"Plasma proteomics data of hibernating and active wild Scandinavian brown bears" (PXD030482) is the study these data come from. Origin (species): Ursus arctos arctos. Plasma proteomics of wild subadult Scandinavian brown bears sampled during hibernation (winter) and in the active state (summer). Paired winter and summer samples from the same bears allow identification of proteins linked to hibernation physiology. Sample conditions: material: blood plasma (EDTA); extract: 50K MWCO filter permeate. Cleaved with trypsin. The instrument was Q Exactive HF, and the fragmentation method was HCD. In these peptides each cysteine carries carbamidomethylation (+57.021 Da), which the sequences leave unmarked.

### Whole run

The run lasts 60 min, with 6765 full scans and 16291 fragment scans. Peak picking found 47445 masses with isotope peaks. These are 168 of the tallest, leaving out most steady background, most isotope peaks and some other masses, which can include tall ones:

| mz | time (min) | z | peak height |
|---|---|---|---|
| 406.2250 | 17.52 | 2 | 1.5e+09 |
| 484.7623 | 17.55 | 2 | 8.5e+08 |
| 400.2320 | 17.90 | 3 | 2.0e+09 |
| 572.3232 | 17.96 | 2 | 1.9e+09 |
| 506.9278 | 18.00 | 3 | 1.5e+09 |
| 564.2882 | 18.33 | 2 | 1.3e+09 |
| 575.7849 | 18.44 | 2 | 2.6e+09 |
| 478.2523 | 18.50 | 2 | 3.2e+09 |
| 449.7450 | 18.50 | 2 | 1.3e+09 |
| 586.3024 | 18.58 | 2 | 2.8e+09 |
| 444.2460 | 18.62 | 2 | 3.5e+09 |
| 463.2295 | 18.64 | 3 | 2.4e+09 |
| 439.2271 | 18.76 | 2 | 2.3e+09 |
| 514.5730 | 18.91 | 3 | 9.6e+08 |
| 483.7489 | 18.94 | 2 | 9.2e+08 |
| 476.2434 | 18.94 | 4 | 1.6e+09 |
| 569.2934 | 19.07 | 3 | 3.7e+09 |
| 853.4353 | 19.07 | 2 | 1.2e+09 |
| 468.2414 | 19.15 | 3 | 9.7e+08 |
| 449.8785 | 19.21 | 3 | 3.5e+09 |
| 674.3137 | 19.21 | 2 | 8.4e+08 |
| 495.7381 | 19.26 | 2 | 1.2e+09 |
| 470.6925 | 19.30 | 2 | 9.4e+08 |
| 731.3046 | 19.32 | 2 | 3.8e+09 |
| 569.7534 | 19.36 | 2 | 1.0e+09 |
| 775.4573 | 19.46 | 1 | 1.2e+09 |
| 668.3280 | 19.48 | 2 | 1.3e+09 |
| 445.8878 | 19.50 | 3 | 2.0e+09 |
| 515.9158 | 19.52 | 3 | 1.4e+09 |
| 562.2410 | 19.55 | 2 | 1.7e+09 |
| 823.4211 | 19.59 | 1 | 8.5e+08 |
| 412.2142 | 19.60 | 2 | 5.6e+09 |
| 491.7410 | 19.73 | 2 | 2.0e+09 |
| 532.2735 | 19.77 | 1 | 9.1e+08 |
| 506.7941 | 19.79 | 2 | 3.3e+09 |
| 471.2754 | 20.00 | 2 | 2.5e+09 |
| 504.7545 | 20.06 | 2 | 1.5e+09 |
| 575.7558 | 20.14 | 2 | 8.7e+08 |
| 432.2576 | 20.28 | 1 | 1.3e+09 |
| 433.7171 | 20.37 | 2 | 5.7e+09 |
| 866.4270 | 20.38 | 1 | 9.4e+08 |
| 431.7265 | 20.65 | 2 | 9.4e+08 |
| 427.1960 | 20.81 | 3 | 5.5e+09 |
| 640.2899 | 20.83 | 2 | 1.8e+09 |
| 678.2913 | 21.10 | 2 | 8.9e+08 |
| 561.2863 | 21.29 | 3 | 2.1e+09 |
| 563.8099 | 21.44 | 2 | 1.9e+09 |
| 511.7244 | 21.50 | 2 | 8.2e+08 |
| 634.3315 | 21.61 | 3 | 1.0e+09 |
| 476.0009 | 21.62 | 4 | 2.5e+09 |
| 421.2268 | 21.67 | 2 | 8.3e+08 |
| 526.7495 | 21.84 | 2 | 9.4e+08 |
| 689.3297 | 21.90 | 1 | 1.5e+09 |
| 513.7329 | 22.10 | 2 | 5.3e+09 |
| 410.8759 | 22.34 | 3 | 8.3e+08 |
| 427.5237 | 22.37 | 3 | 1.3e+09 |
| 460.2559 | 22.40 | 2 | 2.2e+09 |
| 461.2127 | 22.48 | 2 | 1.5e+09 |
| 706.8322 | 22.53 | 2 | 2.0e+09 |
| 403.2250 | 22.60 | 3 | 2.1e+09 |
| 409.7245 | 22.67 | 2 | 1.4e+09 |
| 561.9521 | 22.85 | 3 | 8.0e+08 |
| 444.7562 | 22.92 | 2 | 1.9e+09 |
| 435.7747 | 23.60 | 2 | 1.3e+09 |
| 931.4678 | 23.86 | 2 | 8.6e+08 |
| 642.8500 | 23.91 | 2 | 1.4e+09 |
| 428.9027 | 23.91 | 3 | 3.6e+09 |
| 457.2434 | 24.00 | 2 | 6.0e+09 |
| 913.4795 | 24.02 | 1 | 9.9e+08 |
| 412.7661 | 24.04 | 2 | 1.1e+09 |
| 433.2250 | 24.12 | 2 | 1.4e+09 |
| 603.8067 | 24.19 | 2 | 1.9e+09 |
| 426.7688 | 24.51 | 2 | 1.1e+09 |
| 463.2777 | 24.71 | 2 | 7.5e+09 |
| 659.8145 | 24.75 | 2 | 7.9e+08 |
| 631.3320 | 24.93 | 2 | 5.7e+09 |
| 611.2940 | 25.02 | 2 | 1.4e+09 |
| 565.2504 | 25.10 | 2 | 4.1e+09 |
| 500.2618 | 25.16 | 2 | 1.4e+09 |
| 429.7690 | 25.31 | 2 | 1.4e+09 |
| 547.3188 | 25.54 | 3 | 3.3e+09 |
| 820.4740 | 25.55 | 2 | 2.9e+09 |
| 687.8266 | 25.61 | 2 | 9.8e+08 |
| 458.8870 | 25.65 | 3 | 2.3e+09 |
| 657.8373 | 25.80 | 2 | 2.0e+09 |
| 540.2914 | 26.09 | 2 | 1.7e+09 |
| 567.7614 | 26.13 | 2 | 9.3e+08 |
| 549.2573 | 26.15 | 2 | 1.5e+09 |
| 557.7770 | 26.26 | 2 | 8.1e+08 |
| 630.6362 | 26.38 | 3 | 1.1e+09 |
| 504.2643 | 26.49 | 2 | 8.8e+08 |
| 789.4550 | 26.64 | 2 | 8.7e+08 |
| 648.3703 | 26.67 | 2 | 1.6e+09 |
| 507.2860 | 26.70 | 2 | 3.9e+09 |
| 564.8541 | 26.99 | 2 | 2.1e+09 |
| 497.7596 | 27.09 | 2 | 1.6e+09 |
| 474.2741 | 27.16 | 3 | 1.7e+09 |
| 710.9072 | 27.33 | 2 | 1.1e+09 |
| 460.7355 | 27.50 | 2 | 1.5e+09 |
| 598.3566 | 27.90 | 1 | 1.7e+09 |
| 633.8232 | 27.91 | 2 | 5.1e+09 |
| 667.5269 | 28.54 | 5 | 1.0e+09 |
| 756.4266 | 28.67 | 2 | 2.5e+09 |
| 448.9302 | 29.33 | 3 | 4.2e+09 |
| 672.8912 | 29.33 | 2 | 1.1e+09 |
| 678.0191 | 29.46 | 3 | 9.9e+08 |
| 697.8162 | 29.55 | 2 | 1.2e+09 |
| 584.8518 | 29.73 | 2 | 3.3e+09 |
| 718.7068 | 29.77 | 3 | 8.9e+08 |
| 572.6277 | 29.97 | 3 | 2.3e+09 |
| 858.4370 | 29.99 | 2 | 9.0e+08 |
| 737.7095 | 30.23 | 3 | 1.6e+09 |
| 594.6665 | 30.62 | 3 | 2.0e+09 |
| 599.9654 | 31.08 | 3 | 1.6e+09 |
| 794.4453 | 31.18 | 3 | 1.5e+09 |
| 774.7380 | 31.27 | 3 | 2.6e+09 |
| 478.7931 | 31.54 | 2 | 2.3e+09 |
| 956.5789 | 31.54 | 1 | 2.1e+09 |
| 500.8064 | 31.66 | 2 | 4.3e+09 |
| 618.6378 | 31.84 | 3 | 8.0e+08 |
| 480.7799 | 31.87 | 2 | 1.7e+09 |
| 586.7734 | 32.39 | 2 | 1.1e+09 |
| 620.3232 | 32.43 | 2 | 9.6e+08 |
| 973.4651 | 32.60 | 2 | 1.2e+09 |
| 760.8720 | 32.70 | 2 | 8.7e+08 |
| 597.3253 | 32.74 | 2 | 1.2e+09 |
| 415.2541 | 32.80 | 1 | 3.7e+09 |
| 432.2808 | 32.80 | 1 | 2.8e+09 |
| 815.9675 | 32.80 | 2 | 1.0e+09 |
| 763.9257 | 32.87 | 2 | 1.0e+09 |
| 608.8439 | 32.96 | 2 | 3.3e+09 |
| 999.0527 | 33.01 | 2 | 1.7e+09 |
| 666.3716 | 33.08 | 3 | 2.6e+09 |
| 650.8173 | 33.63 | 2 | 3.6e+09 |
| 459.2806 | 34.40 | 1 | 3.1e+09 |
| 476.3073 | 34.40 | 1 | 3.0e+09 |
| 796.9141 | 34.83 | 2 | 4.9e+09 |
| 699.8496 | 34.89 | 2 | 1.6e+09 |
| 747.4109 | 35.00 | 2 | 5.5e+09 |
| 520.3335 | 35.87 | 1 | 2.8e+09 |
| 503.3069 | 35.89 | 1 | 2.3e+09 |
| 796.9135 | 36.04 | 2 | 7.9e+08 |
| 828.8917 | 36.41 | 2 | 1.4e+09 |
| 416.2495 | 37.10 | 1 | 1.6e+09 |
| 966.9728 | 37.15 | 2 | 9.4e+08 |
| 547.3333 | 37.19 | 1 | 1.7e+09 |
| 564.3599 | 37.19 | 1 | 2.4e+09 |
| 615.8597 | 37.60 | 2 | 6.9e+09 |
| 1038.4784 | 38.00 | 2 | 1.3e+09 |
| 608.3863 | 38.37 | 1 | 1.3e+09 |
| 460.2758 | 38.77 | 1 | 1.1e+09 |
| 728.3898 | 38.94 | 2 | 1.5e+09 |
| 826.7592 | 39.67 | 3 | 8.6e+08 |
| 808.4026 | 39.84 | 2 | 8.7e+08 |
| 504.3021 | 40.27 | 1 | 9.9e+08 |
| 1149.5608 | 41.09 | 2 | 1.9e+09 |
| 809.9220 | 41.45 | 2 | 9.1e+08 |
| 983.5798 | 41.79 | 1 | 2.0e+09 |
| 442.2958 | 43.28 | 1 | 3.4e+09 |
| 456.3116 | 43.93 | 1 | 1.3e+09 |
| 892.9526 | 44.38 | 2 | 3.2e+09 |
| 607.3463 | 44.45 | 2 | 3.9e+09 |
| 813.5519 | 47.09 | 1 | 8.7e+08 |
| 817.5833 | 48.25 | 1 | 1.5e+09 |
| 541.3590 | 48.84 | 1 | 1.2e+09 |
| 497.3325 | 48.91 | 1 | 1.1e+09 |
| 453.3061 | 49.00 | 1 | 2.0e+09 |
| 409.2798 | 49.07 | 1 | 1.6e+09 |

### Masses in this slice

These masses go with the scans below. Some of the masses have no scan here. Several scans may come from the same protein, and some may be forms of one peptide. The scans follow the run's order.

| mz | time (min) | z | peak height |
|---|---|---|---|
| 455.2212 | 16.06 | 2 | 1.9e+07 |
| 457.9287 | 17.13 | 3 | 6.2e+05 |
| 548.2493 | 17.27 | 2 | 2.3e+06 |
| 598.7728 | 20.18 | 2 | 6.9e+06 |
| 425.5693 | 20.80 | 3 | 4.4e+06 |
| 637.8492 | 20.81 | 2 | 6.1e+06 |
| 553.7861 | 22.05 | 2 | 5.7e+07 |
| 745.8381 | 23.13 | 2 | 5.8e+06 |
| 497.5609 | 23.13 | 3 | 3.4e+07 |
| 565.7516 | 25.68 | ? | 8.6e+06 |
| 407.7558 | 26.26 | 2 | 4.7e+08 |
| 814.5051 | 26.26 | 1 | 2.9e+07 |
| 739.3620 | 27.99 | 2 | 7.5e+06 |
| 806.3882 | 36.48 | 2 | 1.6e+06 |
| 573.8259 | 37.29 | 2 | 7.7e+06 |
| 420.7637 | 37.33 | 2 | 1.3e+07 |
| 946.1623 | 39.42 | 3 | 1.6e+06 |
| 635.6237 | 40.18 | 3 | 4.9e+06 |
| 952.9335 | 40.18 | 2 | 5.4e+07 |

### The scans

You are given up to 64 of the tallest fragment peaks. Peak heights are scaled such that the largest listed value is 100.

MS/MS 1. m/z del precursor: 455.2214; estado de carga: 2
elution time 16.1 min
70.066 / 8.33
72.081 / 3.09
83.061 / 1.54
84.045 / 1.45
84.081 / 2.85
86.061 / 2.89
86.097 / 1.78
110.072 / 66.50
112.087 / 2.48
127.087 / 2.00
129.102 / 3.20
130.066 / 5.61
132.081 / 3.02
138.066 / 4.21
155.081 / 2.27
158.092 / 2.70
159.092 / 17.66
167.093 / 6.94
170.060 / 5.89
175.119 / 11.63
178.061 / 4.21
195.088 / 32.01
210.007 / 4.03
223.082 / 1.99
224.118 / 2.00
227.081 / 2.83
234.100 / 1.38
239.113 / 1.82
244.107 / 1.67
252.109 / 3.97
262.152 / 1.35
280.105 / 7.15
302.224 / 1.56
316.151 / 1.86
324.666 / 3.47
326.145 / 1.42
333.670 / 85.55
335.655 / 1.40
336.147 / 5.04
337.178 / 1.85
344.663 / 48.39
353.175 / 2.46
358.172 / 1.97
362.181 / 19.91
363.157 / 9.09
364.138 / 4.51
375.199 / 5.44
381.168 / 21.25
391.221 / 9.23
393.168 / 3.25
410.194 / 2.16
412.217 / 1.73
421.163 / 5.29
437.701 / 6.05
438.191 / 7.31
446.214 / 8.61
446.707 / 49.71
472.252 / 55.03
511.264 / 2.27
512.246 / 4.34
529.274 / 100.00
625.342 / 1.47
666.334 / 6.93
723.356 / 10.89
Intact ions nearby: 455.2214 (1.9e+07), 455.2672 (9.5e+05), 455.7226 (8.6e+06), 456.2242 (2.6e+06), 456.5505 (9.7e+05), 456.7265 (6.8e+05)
Annotated peaks: 175.119 y1+, 262.152 y2+, 375.199 y3+, 472.252 y4+, 529.274 y5+, 666.334 y6+, 333.670 y6++, 723.356 y7+, 362.181 y7++, 244.107 b2+, 381.168 b3+, 438.191 b4+, 158.092 y1-NH3+, 358.172 y3-NH3+, 511.264 y5-H2O+, 512.246 y5-NH3+, 324.666 y6-H2O++, 363.157 b3-H2O+, 353.175 a3+, 410.194 a4+, 446.214 precursor-H2O++, 446.707 precursor-NH3++, 127.087 internal GP-CO, 155.081 internal GP, 167.093 internal GH-CO, 195.088 internal GH, 252.109 internal GHG, 70.066 Imm-P, 110.072 Imm-H, 112.087 Imm-R-NH3, 159.092 Imm-W
First choice: WGHGPP(ox)SR
Chance of being right: 75%
Source protein: Histidine-rich glycoprotein (HRG, A0A452RLF2, Ursus americanus), if the peptide is right

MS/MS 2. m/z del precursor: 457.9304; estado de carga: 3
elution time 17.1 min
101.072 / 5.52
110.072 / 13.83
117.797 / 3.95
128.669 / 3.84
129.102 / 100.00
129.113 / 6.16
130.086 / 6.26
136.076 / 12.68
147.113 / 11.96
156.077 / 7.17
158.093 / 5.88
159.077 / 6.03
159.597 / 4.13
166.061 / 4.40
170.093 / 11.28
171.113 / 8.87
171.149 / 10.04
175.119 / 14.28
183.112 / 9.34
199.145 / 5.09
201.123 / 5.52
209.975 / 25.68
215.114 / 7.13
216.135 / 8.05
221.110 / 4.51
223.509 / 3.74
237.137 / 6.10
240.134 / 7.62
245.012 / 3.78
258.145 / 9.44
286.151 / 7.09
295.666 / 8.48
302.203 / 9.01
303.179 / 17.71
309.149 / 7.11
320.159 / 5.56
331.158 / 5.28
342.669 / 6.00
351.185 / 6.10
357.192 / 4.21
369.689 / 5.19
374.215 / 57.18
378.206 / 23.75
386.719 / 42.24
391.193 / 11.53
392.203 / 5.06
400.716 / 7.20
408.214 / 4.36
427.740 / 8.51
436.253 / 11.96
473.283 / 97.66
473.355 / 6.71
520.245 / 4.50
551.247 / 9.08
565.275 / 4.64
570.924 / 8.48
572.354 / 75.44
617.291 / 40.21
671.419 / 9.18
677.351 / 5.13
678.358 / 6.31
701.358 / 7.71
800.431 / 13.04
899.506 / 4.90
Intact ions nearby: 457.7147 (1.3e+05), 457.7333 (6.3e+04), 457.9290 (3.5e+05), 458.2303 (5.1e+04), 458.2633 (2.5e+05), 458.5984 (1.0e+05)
Annotated peaks: 175.119 y1+, 303.179 y3+, 374.215 y4+, 473.283 y5+, 572.354 y6+, 671.419 y7+, 216.135 b2+, 331.158 b3+, 701.358 b6+, 351.185 b6++, 800.431 b7+, 400.716 b7++, 899.506 b8+, 158.093 y1-NH3+, 215.114 y2-NH3+, 286.151 y3-NH3+, 357.192 y4-NH3+, 342.669 b6-NH3++, 392.203 b7-NH3++, 171.113 internal VA, 171.149 internal VV-CO, 199.145 internal VV, 101.072 Imm-Q, 129.113 Imm-R
First choice: SKDKNQVVVAAGR
Chance of being right: 99%
Source protein: Phosphatidylinositol-glycan-specific phospholipase D (GPLD1, A0A8M1H189, Ursus maritimus)

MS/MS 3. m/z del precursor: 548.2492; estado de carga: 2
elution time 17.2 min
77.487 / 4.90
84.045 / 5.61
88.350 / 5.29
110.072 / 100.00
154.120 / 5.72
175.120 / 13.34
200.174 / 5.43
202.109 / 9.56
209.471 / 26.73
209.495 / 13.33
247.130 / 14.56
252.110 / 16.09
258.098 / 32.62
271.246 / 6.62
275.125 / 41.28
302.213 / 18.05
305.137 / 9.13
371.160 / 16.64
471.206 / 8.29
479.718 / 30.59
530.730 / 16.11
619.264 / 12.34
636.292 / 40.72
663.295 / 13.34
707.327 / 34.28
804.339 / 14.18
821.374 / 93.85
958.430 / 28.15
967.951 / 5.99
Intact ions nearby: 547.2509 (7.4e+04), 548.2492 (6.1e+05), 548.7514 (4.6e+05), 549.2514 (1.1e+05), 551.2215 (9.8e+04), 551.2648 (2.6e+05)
Annotated peaks: 175.120 y1+, 636.292 y5+, 707.327 y6+, 821.374 y7+, 958.430 y8+, 479.718 y8++, 275.125 b2+, 619.264 y5-NH3+, 804.339 y7-NH3+, 471.206 y8-NH3++, 371.160 b3-H2O+, 247.130 a2+, 252.110 internal HN, 110.072 Imm-H
First choice: HHNAPGFCR
Chance of being right: 99%
Source protein: Histidine-rich glycoprotein (HRG, A0A452RLF2, Ursus americanus)

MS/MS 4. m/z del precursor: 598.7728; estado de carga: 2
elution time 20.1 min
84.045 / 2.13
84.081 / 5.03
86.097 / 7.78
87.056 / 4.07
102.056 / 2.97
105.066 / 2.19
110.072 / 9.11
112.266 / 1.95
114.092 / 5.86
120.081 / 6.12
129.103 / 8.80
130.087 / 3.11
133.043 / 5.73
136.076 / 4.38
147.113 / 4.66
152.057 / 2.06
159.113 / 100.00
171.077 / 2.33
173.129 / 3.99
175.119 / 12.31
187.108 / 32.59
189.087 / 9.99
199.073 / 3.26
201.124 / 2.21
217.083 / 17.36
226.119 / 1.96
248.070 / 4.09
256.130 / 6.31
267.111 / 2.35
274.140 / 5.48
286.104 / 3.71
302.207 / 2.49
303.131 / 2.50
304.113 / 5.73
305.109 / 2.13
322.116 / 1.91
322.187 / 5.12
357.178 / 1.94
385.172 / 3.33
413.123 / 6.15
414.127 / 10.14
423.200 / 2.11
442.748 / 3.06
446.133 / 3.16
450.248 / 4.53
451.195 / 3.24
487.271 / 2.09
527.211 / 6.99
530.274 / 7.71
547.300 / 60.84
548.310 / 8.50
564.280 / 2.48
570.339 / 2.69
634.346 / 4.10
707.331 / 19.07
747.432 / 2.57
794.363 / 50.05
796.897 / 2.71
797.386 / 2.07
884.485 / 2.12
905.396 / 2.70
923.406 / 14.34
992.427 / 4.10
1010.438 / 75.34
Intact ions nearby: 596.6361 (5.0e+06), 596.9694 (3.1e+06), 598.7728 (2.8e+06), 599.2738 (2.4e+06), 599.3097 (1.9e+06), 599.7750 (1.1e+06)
Annotated peaks: 175.119 y1+, 322.187 y2+, 450.248 y4+, 547.300 y5+, 707.331 y6+, 794.363 y7+, 923.406 y8+, 1010.438 y9+, 187.108 b2+, 274.140 b3+, 530.274 y5-NH3+, 905.396 y8-H2O+, 992.427 y9-H2O+, 256.130 b3-H2O+, 385.172 b4-H2O+, 159.113 a2+, 189.087 internal SE-CO, 199.073 internal SE-H2O, 217.083 internal SE, 226.119 internal PGA, 248.070 internal SC, 286.104 internal SES-H2O, 304.113 internal SES, 84.045 Imm-E-H2O, 102.056 Imm-E, 120.081 Imm-F, 133.043 Imm-C(cam)
First choice: SVSESCPGAFR
Chance of being right: 99%
Source protein: Histidine-rich glycoprotein (HRG, A0A452RLF2, Ursus americanus)

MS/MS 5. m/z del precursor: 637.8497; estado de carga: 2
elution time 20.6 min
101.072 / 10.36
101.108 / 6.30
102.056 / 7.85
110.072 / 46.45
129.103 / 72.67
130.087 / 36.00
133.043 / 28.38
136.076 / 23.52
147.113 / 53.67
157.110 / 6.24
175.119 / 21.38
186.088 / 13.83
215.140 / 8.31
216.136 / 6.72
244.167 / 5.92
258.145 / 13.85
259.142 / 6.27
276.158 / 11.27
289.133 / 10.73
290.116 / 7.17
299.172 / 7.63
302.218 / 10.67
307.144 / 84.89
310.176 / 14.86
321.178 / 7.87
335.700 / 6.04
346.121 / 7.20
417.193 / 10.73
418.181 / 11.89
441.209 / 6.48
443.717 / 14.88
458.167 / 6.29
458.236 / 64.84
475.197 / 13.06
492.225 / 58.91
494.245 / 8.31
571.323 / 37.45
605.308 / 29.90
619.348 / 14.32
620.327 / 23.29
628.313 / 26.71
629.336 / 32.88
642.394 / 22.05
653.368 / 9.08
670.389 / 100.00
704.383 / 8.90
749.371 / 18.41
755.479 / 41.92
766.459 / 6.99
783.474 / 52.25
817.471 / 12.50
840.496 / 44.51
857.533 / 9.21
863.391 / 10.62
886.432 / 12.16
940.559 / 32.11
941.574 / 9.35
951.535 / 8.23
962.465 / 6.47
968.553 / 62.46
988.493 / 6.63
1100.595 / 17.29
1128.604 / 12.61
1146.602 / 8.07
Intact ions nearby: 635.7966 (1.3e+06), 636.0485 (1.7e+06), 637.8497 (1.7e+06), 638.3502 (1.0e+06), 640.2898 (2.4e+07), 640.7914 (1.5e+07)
Annotated peaks: 147.113 y1+, 307.144 y2+, 492.225 y4+, 605.308 y5+, 704.383 y6+, 458.236 b4+, 571.323 b5+, 670.389 b6+, 335.700 b6++, 783.474 b7+, 840.496 b8+, 968.553 b9+, 129.103 y1-H2O+, 130.087 y1-NH3+, 289.133 y2-H2O+, 290.116 y2-NH3+, 417.193 y3-H2O+, 418.181 y3-NH3+, 475.197 y4-NH3+, 441.209 b4-NH3+, 653.368 b6-NH3+, 951.535 b9-NH3+, 642.394 a6+, 755.479 a7+, 940.559 a9+, 629.336 precursor-NH3++, 186.088 internal GQ, 299.172 internal IGQ, 346.121 internal GQC, 101.072 Imm-Q, 101.108 Imm-K, 133.043 Imm-C(cam)
First choice: RVSDIVIGQCK
Chance of being right: 99%
Source protein: Histidine-rich glycoprotein (HRG, A0A452RLF2, Ursus americanus)

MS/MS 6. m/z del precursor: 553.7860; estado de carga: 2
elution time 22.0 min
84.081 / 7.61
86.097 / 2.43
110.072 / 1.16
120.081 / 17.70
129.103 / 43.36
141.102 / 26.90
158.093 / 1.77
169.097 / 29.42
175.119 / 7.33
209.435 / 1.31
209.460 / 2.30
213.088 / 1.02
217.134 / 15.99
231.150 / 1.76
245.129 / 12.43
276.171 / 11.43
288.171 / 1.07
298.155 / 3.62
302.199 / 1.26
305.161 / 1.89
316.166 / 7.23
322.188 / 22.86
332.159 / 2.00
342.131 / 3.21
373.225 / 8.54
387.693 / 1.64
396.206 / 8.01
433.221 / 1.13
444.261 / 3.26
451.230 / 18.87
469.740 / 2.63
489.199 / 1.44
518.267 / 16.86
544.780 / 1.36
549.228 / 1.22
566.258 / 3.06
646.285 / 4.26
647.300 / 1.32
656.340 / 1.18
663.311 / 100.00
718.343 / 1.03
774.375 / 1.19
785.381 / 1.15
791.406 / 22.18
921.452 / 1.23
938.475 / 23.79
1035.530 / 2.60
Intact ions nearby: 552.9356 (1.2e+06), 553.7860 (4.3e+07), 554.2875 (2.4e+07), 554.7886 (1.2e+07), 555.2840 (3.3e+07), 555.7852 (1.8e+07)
Annotated peaks: 175.119 y1+, 322.188 y2+, 451.230 y3+, 566.258 y4+, 663.311 y5+, 332.159 y5++, 791.406 y6+, 396.206 y6++, 938.475 y7+, 469.740 y7++, 1035.530 y8+, 518.267 y8++, 169.097 b2+, 316.166 b3+, 444.261 b4+, 656.340 b6+, 785.381 b7+, 158.093 y1-NH3+, 305.161 y2-NH3+, 433.221 y3-H2O+, 549.228 y4-NH3+, 646.285 y5-NH3+, 774.375 y6-NH3+, 387.693 y6-NH3++, 921.452 y7-NH3+, 298.155 b3-H2O+, 141.102 a2+, 288.171 a3+, 544.780 precursor-H2O++, 213.088 internal PD, 217.134 internal PF-CO, 245.129 internal PF, 276.171 internal FK, 342.131 internal PDE, 373.225 internal PFK, 489.199 internal PDEF, 84.081 Imm-K-NH3, 120.081 Imm-F
First choice: APFKPDEFR
Chance of being right: 99%
Source protein: Histidine-rich glycoprotein (HRG, A0A452RLF2, Ursus americanus)

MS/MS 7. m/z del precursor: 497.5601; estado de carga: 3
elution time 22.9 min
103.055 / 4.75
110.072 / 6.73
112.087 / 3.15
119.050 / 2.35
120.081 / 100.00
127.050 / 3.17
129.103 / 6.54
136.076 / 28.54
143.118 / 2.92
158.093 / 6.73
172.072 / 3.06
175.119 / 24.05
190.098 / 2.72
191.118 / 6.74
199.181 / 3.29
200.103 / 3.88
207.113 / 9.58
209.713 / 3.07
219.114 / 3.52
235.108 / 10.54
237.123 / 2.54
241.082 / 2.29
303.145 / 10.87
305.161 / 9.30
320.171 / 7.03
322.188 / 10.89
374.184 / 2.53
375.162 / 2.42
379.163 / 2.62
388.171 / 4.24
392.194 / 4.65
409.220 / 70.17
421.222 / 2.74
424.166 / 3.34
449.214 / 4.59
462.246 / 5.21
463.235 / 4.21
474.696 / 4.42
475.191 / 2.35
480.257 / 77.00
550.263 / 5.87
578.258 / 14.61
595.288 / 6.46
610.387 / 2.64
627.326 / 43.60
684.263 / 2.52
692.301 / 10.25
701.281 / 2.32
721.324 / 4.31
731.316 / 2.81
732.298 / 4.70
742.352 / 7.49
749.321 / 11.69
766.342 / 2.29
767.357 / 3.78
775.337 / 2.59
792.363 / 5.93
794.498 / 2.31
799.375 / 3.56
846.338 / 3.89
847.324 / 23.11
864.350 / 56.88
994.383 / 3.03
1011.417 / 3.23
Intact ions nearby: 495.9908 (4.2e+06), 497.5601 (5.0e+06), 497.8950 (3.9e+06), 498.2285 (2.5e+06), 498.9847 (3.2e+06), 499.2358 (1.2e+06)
Annotated peaks: 175.119 y1+, 322.188 y2+, 409.220 y3+, 480.257 y4+, 627.326 y5+, 742.352 y6+, 799.375 y7+, 320.171 b2+, 449.214 b3+, 578.258 b4+, 692.301 b5+, 749.321 b6+, 375.162 b6++, 864.350 b7+, 1011.417 b8+, 158.093 y1-NH3+, 305.161 y2-NH3+, 392.194 y3-NH3+, 462.246 y4-H2O+, 463.235 y4-NH3+, 303.145 b2-NH3+, 731.316 b6-H2O+, 732.298 b6-NH3+, 846.338 b7-H2O+, 847.324 b7-NH3+, 424.166 b7-NH3++, 994.383 b8-NH3+, 421.222 a3+, 550.263 a4+, 721.324 a6+, 172.072 internal NG, 191.118 internal FA-CO, 207.113 internal SF-CO, 219.114 internal FA, 235.108 internal SF, 112.087 Imm-R-NH3, 120.081 Imm-F, 136.076 Imm-Y
First choice: YREENGDFASFR
Chance of being right: 99%
Source protein: Histidine-rich glycoprotein (HRG, A0A452RLF2, Ursus americanus)

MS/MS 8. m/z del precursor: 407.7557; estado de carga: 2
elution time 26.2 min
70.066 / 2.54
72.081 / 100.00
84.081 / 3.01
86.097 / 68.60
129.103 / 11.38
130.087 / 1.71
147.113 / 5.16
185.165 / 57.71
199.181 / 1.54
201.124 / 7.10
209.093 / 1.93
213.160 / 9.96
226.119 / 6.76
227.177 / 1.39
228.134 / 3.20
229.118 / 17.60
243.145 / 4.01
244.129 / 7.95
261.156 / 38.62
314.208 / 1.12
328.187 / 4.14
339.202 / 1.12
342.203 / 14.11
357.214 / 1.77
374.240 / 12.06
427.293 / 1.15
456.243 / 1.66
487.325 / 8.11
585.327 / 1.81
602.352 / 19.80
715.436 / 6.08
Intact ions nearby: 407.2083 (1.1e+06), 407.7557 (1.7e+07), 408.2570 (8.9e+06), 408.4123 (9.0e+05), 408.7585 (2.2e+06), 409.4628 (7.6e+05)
Annotated peaks: 147.113 y1+, 261.156 y2+, 374.240 y3+, 487.325 y4+, 602.352 y5+, 715.436 y6+, 213.160 b2+, 328.187 b3+, 129.103 y1-H2O+, 130.087 y1-NH3+, 243.145 y2-H2O+, 244.129 y2-NH3+, 357.214 y3-NH3+, 585.327 y5-NH3+, 185.165 a2+, 199.181 internal LI-CO, 201.124 internal LD-CO, 227.177 internal LI, 228.134 internal IN, 229.118 internal LD, 342.203 internal LDL, 456.243 internal DLIN, 72.081 Imm-V, 84.081 Imm-K-NH3, 86.097 Imm-L/I
First choice: VLDLINK
Chance of being right: 99%
Source protein: Histidine-rich glycoprotein (HRG, A0A452RLF2, Ursus americanus)

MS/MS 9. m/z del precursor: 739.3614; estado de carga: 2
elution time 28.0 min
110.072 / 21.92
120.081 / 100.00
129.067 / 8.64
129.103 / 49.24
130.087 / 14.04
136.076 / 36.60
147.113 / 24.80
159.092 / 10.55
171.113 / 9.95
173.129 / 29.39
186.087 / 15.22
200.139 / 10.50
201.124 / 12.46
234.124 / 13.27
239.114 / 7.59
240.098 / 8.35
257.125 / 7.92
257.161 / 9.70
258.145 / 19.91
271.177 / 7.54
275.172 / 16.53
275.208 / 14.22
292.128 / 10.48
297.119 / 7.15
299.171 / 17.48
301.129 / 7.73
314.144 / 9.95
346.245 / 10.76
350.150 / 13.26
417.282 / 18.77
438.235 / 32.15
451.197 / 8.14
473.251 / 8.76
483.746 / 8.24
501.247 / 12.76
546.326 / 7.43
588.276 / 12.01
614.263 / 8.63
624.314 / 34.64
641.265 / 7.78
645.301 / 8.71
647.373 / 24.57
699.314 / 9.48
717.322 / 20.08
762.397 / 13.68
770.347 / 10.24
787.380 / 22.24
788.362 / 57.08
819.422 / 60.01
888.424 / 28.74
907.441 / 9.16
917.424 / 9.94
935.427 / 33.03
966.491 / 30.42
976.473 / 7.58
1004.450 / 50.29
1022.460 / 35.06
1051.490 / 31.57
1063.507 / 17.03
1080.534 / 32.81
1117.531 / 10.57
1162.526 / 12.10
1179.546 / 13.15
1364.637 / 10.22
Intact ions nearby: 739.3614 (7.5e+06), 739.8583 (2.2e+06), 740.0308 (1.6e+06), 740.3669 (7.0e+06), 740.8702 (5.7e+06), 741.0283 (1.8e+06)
Annotated peaks: no assignments
First choice: no confident match
Seems to contain ions of: SLYHSEAFSINFGDTEAAKK (3+), giving 147.113 y1+, 201.124 b2+, 275.208 y2+, 346.245 y3+, 417.282 y4+, 501.247 b4+, 546.326 y5+, 588.276 b5+, 647.373 y6+, 717.322 b6+, 762.397 y7+, 788.362 b7+, 819.422 y8+, 935.427 b8+, 966.491 y9+, 1022.460 b9+, 1080.534 y10+

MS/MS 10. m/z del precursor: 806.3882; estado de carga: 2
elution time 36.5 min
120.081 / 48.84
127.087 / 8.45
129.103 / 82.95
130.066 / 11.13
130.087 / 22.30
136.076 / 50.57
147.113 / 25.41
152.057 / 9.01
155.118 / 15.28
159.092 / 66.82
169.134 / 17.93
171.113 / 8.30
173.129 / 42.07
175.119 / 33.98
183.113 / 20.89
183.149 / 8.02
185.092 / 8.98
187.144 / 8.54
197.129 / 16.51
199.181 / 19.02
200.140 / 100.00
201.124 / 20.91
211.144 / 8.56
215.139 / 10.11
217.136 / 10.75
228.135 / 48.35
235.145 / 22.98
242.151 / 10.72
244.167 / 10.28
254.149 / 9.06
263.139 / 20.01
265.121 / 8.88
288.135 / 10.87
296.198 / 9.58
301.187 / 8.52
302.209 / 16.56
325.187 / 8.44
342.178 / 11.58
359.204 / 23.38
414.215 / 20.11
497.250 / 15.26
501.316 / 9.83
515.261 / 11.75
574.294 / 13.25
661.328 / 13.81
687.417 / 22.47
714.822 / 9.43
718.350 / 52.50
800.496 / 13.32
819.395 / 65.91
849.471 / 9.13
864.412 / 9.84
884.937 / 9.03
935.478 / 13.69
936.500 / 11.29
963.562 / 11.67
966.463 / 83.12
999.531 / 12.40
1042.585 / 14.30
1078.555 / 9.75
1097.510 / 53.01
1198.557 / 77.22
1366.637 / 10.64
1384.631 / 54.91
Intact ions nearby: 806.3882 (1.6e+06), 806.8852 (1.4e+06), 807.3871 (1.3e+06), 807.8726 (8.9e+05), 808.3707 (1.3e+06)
Annotated peaks: 175.119 y1+, 359.204 y3+, 574.294 y5+, 661.328 y6+, 718.350 y7+, 819.395 y8+, 966.463 y9+, 1097.510 y10+, 1198.557 y11+, 1384.631 y12+, 228.135 b2+, 414.215 b3+, 515.261 b4+, 342.178 y3-NH3+, 1366.637 y12-H2O+, 497.250 b4-H2O+, 200.140 a2+, 185.092 internal PS, 288.135 internal WT, 120.081 Imm-F, 159.092 Imm-W
First choice: NIWTMFTGSSQPSR
Chance of being right: 99%
Source protein: Phosphatidylinositol-glycan-specific phospholipase D (GPLD1, A0A8M1H189, Ursus maritimus)

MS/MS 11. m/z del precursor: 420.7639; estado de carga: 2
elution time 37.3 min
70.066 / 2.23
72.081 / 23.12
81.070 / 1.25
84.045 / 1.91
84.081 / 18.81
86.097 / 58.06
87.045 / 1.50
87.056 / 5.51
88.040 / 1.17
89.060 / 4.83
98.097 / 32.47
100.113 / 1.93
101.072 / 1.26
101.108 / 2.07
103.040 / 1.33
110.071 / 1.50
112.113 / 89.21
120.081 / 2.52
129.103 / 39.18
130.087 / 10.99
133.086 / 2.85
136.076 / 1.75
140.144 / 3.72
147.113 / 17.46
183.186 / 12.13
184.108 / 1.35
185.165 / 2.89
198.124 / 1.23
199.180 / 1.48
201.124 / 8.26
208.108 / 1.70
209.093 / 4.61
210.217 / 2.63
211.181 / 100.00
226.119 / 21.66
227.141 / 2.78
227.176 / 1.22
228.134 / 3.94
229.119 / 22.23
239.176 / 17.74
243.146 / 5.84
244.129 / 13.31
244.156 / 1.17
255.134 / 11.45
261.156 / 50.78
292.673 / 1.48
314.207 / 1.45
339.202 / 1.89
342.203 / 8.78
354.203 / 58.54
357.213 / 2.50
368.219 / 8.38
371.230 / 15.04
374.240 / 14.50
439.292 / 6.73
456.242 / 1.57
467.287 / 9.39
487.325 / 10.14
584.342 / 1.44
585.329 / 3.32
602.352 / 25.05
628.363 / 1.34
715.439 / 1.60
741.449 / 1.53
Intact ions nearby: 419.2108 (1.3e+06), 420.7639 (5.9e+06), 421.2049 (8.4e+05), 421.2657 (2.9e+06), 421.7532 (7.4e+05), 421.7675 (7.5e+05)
Against scan 8, this peptide measures about 26.02 Da heavier. Recurring here: that scan's y1+, y2+, y3+, y4+, y5+ and y6+. Moved by the same mass: that scan's b2+ to 239.176, b3+ to 354.203.
Annotated peaks: 147.113 y1+, 261.156 y2+, 374.240 y3+, 487.325 y4+, 602.352 y5+, 715.439 y6+, 239.176 b2+, 354.203 b3+, 467.287 b4+, 129.103 y1-H2O+, 130.087 y1-NH3+, 243.146 y2-H2O+, 244.129 y2-NH3+, 357.213 y3-NH3+, 584.342 y5-H2O+, 585.329 y5-NH3+, 292.673 y5-H2O++, 98.097 a1+, 211.181 a2+, 439.292 a4+, 199.180 internal LI-CO, 201.124 internal LD-CO, 227.176 internal LI, 228.134 internal IN, 229.119 internal LD, 342.203 internal LDL, 72.081 Imm-V, 84.081 Imm-K-NH3, 86.097 Imm-L/I, 87.056 Imm-N, 88.040 Imm-D, 101.108 Imm-K
First choice: (+26)-VLDLINK
Chance of being right: 90%
Source protein: Histidine-rich glycoprotein (HRG, A0A452RLF2, Ursus americanus)

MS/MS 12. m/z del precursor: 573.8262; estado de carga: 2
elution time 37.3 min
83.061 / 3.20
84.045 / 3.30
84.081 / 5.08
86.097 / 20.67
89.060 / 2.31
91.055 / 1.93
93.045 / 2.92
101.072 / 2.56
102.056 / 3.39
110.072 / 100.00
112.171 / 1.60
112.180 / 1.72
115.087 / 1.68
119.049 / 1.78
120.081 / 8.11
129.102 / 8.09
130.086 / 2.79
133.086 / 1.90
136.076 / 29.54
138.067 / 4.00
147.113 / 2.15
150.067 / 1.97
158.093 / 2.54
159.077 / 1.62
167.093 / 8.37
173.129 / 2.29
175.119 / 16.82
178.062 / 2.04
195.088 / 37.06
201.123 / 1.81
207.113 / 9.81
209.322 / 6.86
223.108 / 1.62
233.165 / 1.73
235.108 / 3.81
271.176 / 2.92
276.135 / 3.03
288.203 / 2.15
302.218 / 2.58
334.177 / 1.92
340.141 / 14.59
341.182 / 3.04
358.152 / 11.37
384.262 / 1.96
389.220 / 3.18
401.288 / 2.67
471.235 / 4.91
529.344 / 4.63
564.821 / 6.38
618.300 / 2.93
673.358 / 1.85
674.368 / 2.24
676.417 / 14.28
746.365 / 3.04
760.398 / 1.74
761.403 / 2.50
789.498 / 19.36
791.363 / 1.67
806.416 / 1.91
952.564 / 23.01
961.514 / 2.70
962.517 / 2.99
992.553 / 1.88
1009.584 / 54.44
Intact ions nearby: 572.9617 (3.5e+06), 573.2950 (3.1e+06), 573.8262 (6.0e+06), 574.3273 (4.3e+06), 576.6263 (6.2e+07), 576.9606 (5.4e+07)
Annotated peaks: 175.119 y1+, 288.203 y2+, 401.288 y3+, 529.344 y4+, 676.417 y5+, 789.498 y6+, 952.564 y7+, 1009.584 y8+, 195.088 b2+, 358.152 b3+, 471.235 b4+, 618.300 b5+, 746.365 b6+, 158.093 y1-NH3+, 271.176 y2-NH3+, 384.262 y3-NH3+, 992.553 y8-NH3+, 340.141 b3-H2O+, 167.093 a2+, 564.821 precursor-H2O++, 276.135 internal FQ, 334.177 internal GYL, 389.220 internal LFQ, 84.045 Imm-Q-NH3, 86.097 Imm-L/I, 101.072 Imm-Q, 110.072 Imm-H, 120.081 Imm-F, 136.076 Imm-Y
First choice: HGYLFQLLR
Chance of being right: 99%
Source protein: Histidine-rich glycoprotein (HRG, A0A452RLF2, Ursus americanus)

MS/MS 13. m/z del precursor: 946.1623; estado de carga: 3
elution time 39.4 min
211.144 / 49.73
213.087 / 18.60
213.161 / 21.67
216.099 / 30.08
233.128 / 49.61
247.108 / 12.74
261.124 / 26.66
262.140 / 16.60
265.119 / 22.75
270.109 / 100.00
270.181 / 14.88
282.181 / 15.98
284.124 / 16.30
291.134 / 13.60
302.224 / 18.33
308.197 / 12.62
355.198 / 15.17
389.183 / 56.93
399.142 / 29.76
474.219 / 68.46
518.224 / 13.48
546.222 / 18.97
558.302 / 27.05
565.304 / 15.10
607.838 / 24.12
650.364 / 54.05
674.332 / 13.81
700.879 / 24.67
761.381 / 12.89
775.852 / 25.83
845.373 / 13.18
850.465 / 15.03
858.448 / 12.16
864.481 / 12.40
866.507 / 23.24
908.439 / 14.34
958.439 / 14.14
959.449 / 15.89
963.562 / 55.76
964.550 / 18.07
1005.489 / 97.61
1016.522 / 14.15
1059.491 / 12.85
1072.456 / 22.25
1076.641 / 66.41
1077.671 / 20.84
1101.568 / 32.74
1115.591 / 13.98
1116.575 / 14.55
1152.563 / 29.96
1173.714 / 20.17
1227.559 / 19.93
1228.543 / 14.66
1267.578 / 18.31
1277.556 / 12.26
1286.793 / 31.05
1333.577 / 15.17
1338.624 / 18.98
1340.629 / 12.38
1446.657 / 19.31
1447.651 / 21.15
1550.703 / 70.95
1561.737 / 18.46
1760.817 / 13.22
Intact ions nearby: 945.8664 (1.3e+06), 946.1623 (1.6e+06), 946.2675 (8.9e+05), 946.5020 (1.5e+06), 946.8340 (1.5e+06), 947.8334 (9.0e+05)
Annotated peaks: 262.140 y2+, 474.219 y4+, 674.332 y6+, 908.439 y8+, 1005.489 y9+, 1152.563 y10+, 1267.578 y11+, 1338.624 y12+, 1550.703 y14+, 775.852 y14++, 1760.817 y16+, 211.144 b2+, 308.197 b3+, 864.481 b8+, 963.562 b9+, 1076.641 b10+, 1286.793 b12+, 1116.575 b21-H2O++, 284.124 internal PDA, 546.222 internal PDADF
First choice: LPPLKEGEVLPLPDADFPSFSLPDDK
Chance of being right: 99%
Source protein: Histidine-rich glycoprotein (HRG, A0A452RLF2, Ursus americanus)

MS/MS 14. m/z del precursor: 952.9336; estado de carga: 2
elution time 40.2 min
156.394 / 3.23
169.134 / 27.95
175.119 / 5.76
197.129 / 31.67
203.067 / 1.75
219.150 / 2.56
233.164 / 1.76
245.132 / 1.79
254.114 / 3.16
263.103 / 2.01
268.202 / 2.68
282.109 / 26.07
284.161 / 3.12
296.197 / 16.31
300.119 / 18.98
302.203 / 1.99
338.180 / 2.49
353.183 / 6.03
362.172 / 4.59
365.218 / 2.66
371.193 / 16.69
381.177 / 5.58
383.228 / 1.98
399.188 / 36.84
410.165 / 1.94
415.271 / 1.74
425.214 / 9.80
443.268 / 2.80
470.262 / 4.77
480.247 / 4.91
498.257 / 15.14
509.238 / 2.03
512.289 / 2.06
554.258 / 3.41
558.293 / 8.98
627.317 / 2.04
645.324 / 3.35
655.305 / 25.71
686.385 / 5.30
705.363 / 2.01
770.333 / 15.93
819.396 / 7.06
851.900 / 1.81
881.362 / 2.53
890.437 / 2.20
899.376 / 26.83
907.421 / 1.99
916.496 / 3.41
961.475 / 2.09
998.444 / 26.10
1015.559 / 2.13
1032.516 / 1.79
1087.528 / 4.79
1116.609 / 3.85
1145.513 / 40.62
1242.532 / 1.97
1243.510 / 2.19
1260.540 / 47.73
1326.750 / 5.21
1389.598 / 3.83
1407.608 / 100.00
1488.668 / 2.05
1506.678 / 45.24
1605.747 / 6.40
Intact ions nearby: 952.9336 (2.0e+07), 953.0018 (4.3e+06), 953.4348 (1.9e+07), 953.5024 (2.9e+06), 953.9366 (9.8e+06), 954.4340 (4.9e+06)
Annotated peaks: 175.119 y1+, 338.180 y2+, 425.214 y3+, 554.258 y4+, 655.305 y5+, 770.333 y6+, 899.376 y7+, 998.444 y8+, 1145.513 y9+, 1260.540 y10+, 1407.608 y11+, 1506.678 y12+, 1605.747 y13+, 851.900 y14++, 203.067 b2+, 300.119 b3+, 399.188 b4+, 498.257 b5+, 645.324 b6+, 907.421 b8+, 881.362 y7-H2O+, 1242.532 y10-H2O+, 1243.510 y10-NH3+, 1389.598 y11-H2O+, 1488.668 y12-H2O+, 282.109 b3-H2O+, 381.177 b4-H2O+, 480.247 b5-H2O+, 627.317 b6-H2O+, 371.193 a4+, 470.262 a5+, 169.134 internal PV-CO, 197.129 internal PV, 263.103 internal FD, 284.161 internal SPV, 296.197 internal PVV, 362.172 internal VFD, 383.228 internal SPVV, 443.268 internal PVVF, 509.238 internal VFDF, 558.293 internal PVVFD, 705.363 internal PVVFDF
First choice: DSPVVFDFVEDTESYR
Chance of being right: 99%
Source protein: Histidine-rich glycoprotein (HRG, A0A452RLF2, Ursus americanus)

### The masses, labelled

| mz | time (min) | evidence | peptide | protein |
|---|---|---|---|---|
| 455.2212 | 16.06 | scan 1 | WGHGPP(ox)SR (uncertain) | HRG, if the peptide is right |
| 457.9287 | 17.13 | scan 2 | SKDKNQVVVAAGR | GPLD1 |
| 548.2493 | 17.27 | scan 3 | HHNAPGFCR | HRG |
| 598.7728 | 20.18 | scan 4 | SVSESCPGAFR | HRG |
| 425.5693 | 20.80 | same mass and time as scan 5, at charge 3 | RVSDIVIGQCK | HRG |
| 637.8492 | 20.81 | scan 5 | RVSDIVIGQCK | HRG |
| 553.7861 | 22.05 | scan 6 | APFKPDEFR | HRG |
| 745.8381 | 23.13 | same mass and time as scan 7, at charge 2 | YREENGDFASFR | HRG |
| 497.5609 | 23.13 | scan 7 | YREENGDFASFR | HRG |
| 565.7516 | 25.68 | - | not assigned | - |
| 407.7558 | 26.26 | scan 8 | VLDLINK | HRG |
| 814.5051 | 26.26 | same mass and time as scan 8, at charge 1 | VLDLINK | HRG |
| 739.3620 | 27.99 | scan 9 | not assigned | - |
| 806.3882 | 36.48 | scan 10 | NIWTMFTGSSQPSR | GPLD1 |
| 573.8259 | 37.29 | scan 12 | HGYLFQLLR | HRG |
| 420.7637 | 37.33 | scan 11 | (+26)-VLDLINK | HRG |
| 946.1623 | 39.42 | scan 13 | LPPLKEGEVLPLPDADFPSFSLPDDK | HRG |
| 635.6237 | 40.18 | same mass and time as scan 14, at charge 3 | DSPVVFDFVEDTESYR | HRG |
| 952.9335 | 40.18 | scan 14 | DSPVVFDFVEDTESYR | HRG |

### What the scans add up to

- Scans 2 and 10: 2 peptides of Phosphatidylinositol-glycan-specific phospholipase D (GPLD1, A0A8M1H189, Ursus maritimus). These scans cover residues 349-362 and 809-821 of its 840 residues.
- Scans 3, 4, 5, 6, 7, 8, 11, 12, 13 and 14: 9 peptides of Histidine-rich glycoprotein (HRG, A0A452RLF2, Ursus americanus). These scans cover residues 37-43, 47-55, 99-109, 143-158, 168-179, 215-223, 273-281, 493-518 and 531-541 of its 557 residues. Scan 1 may belong here too.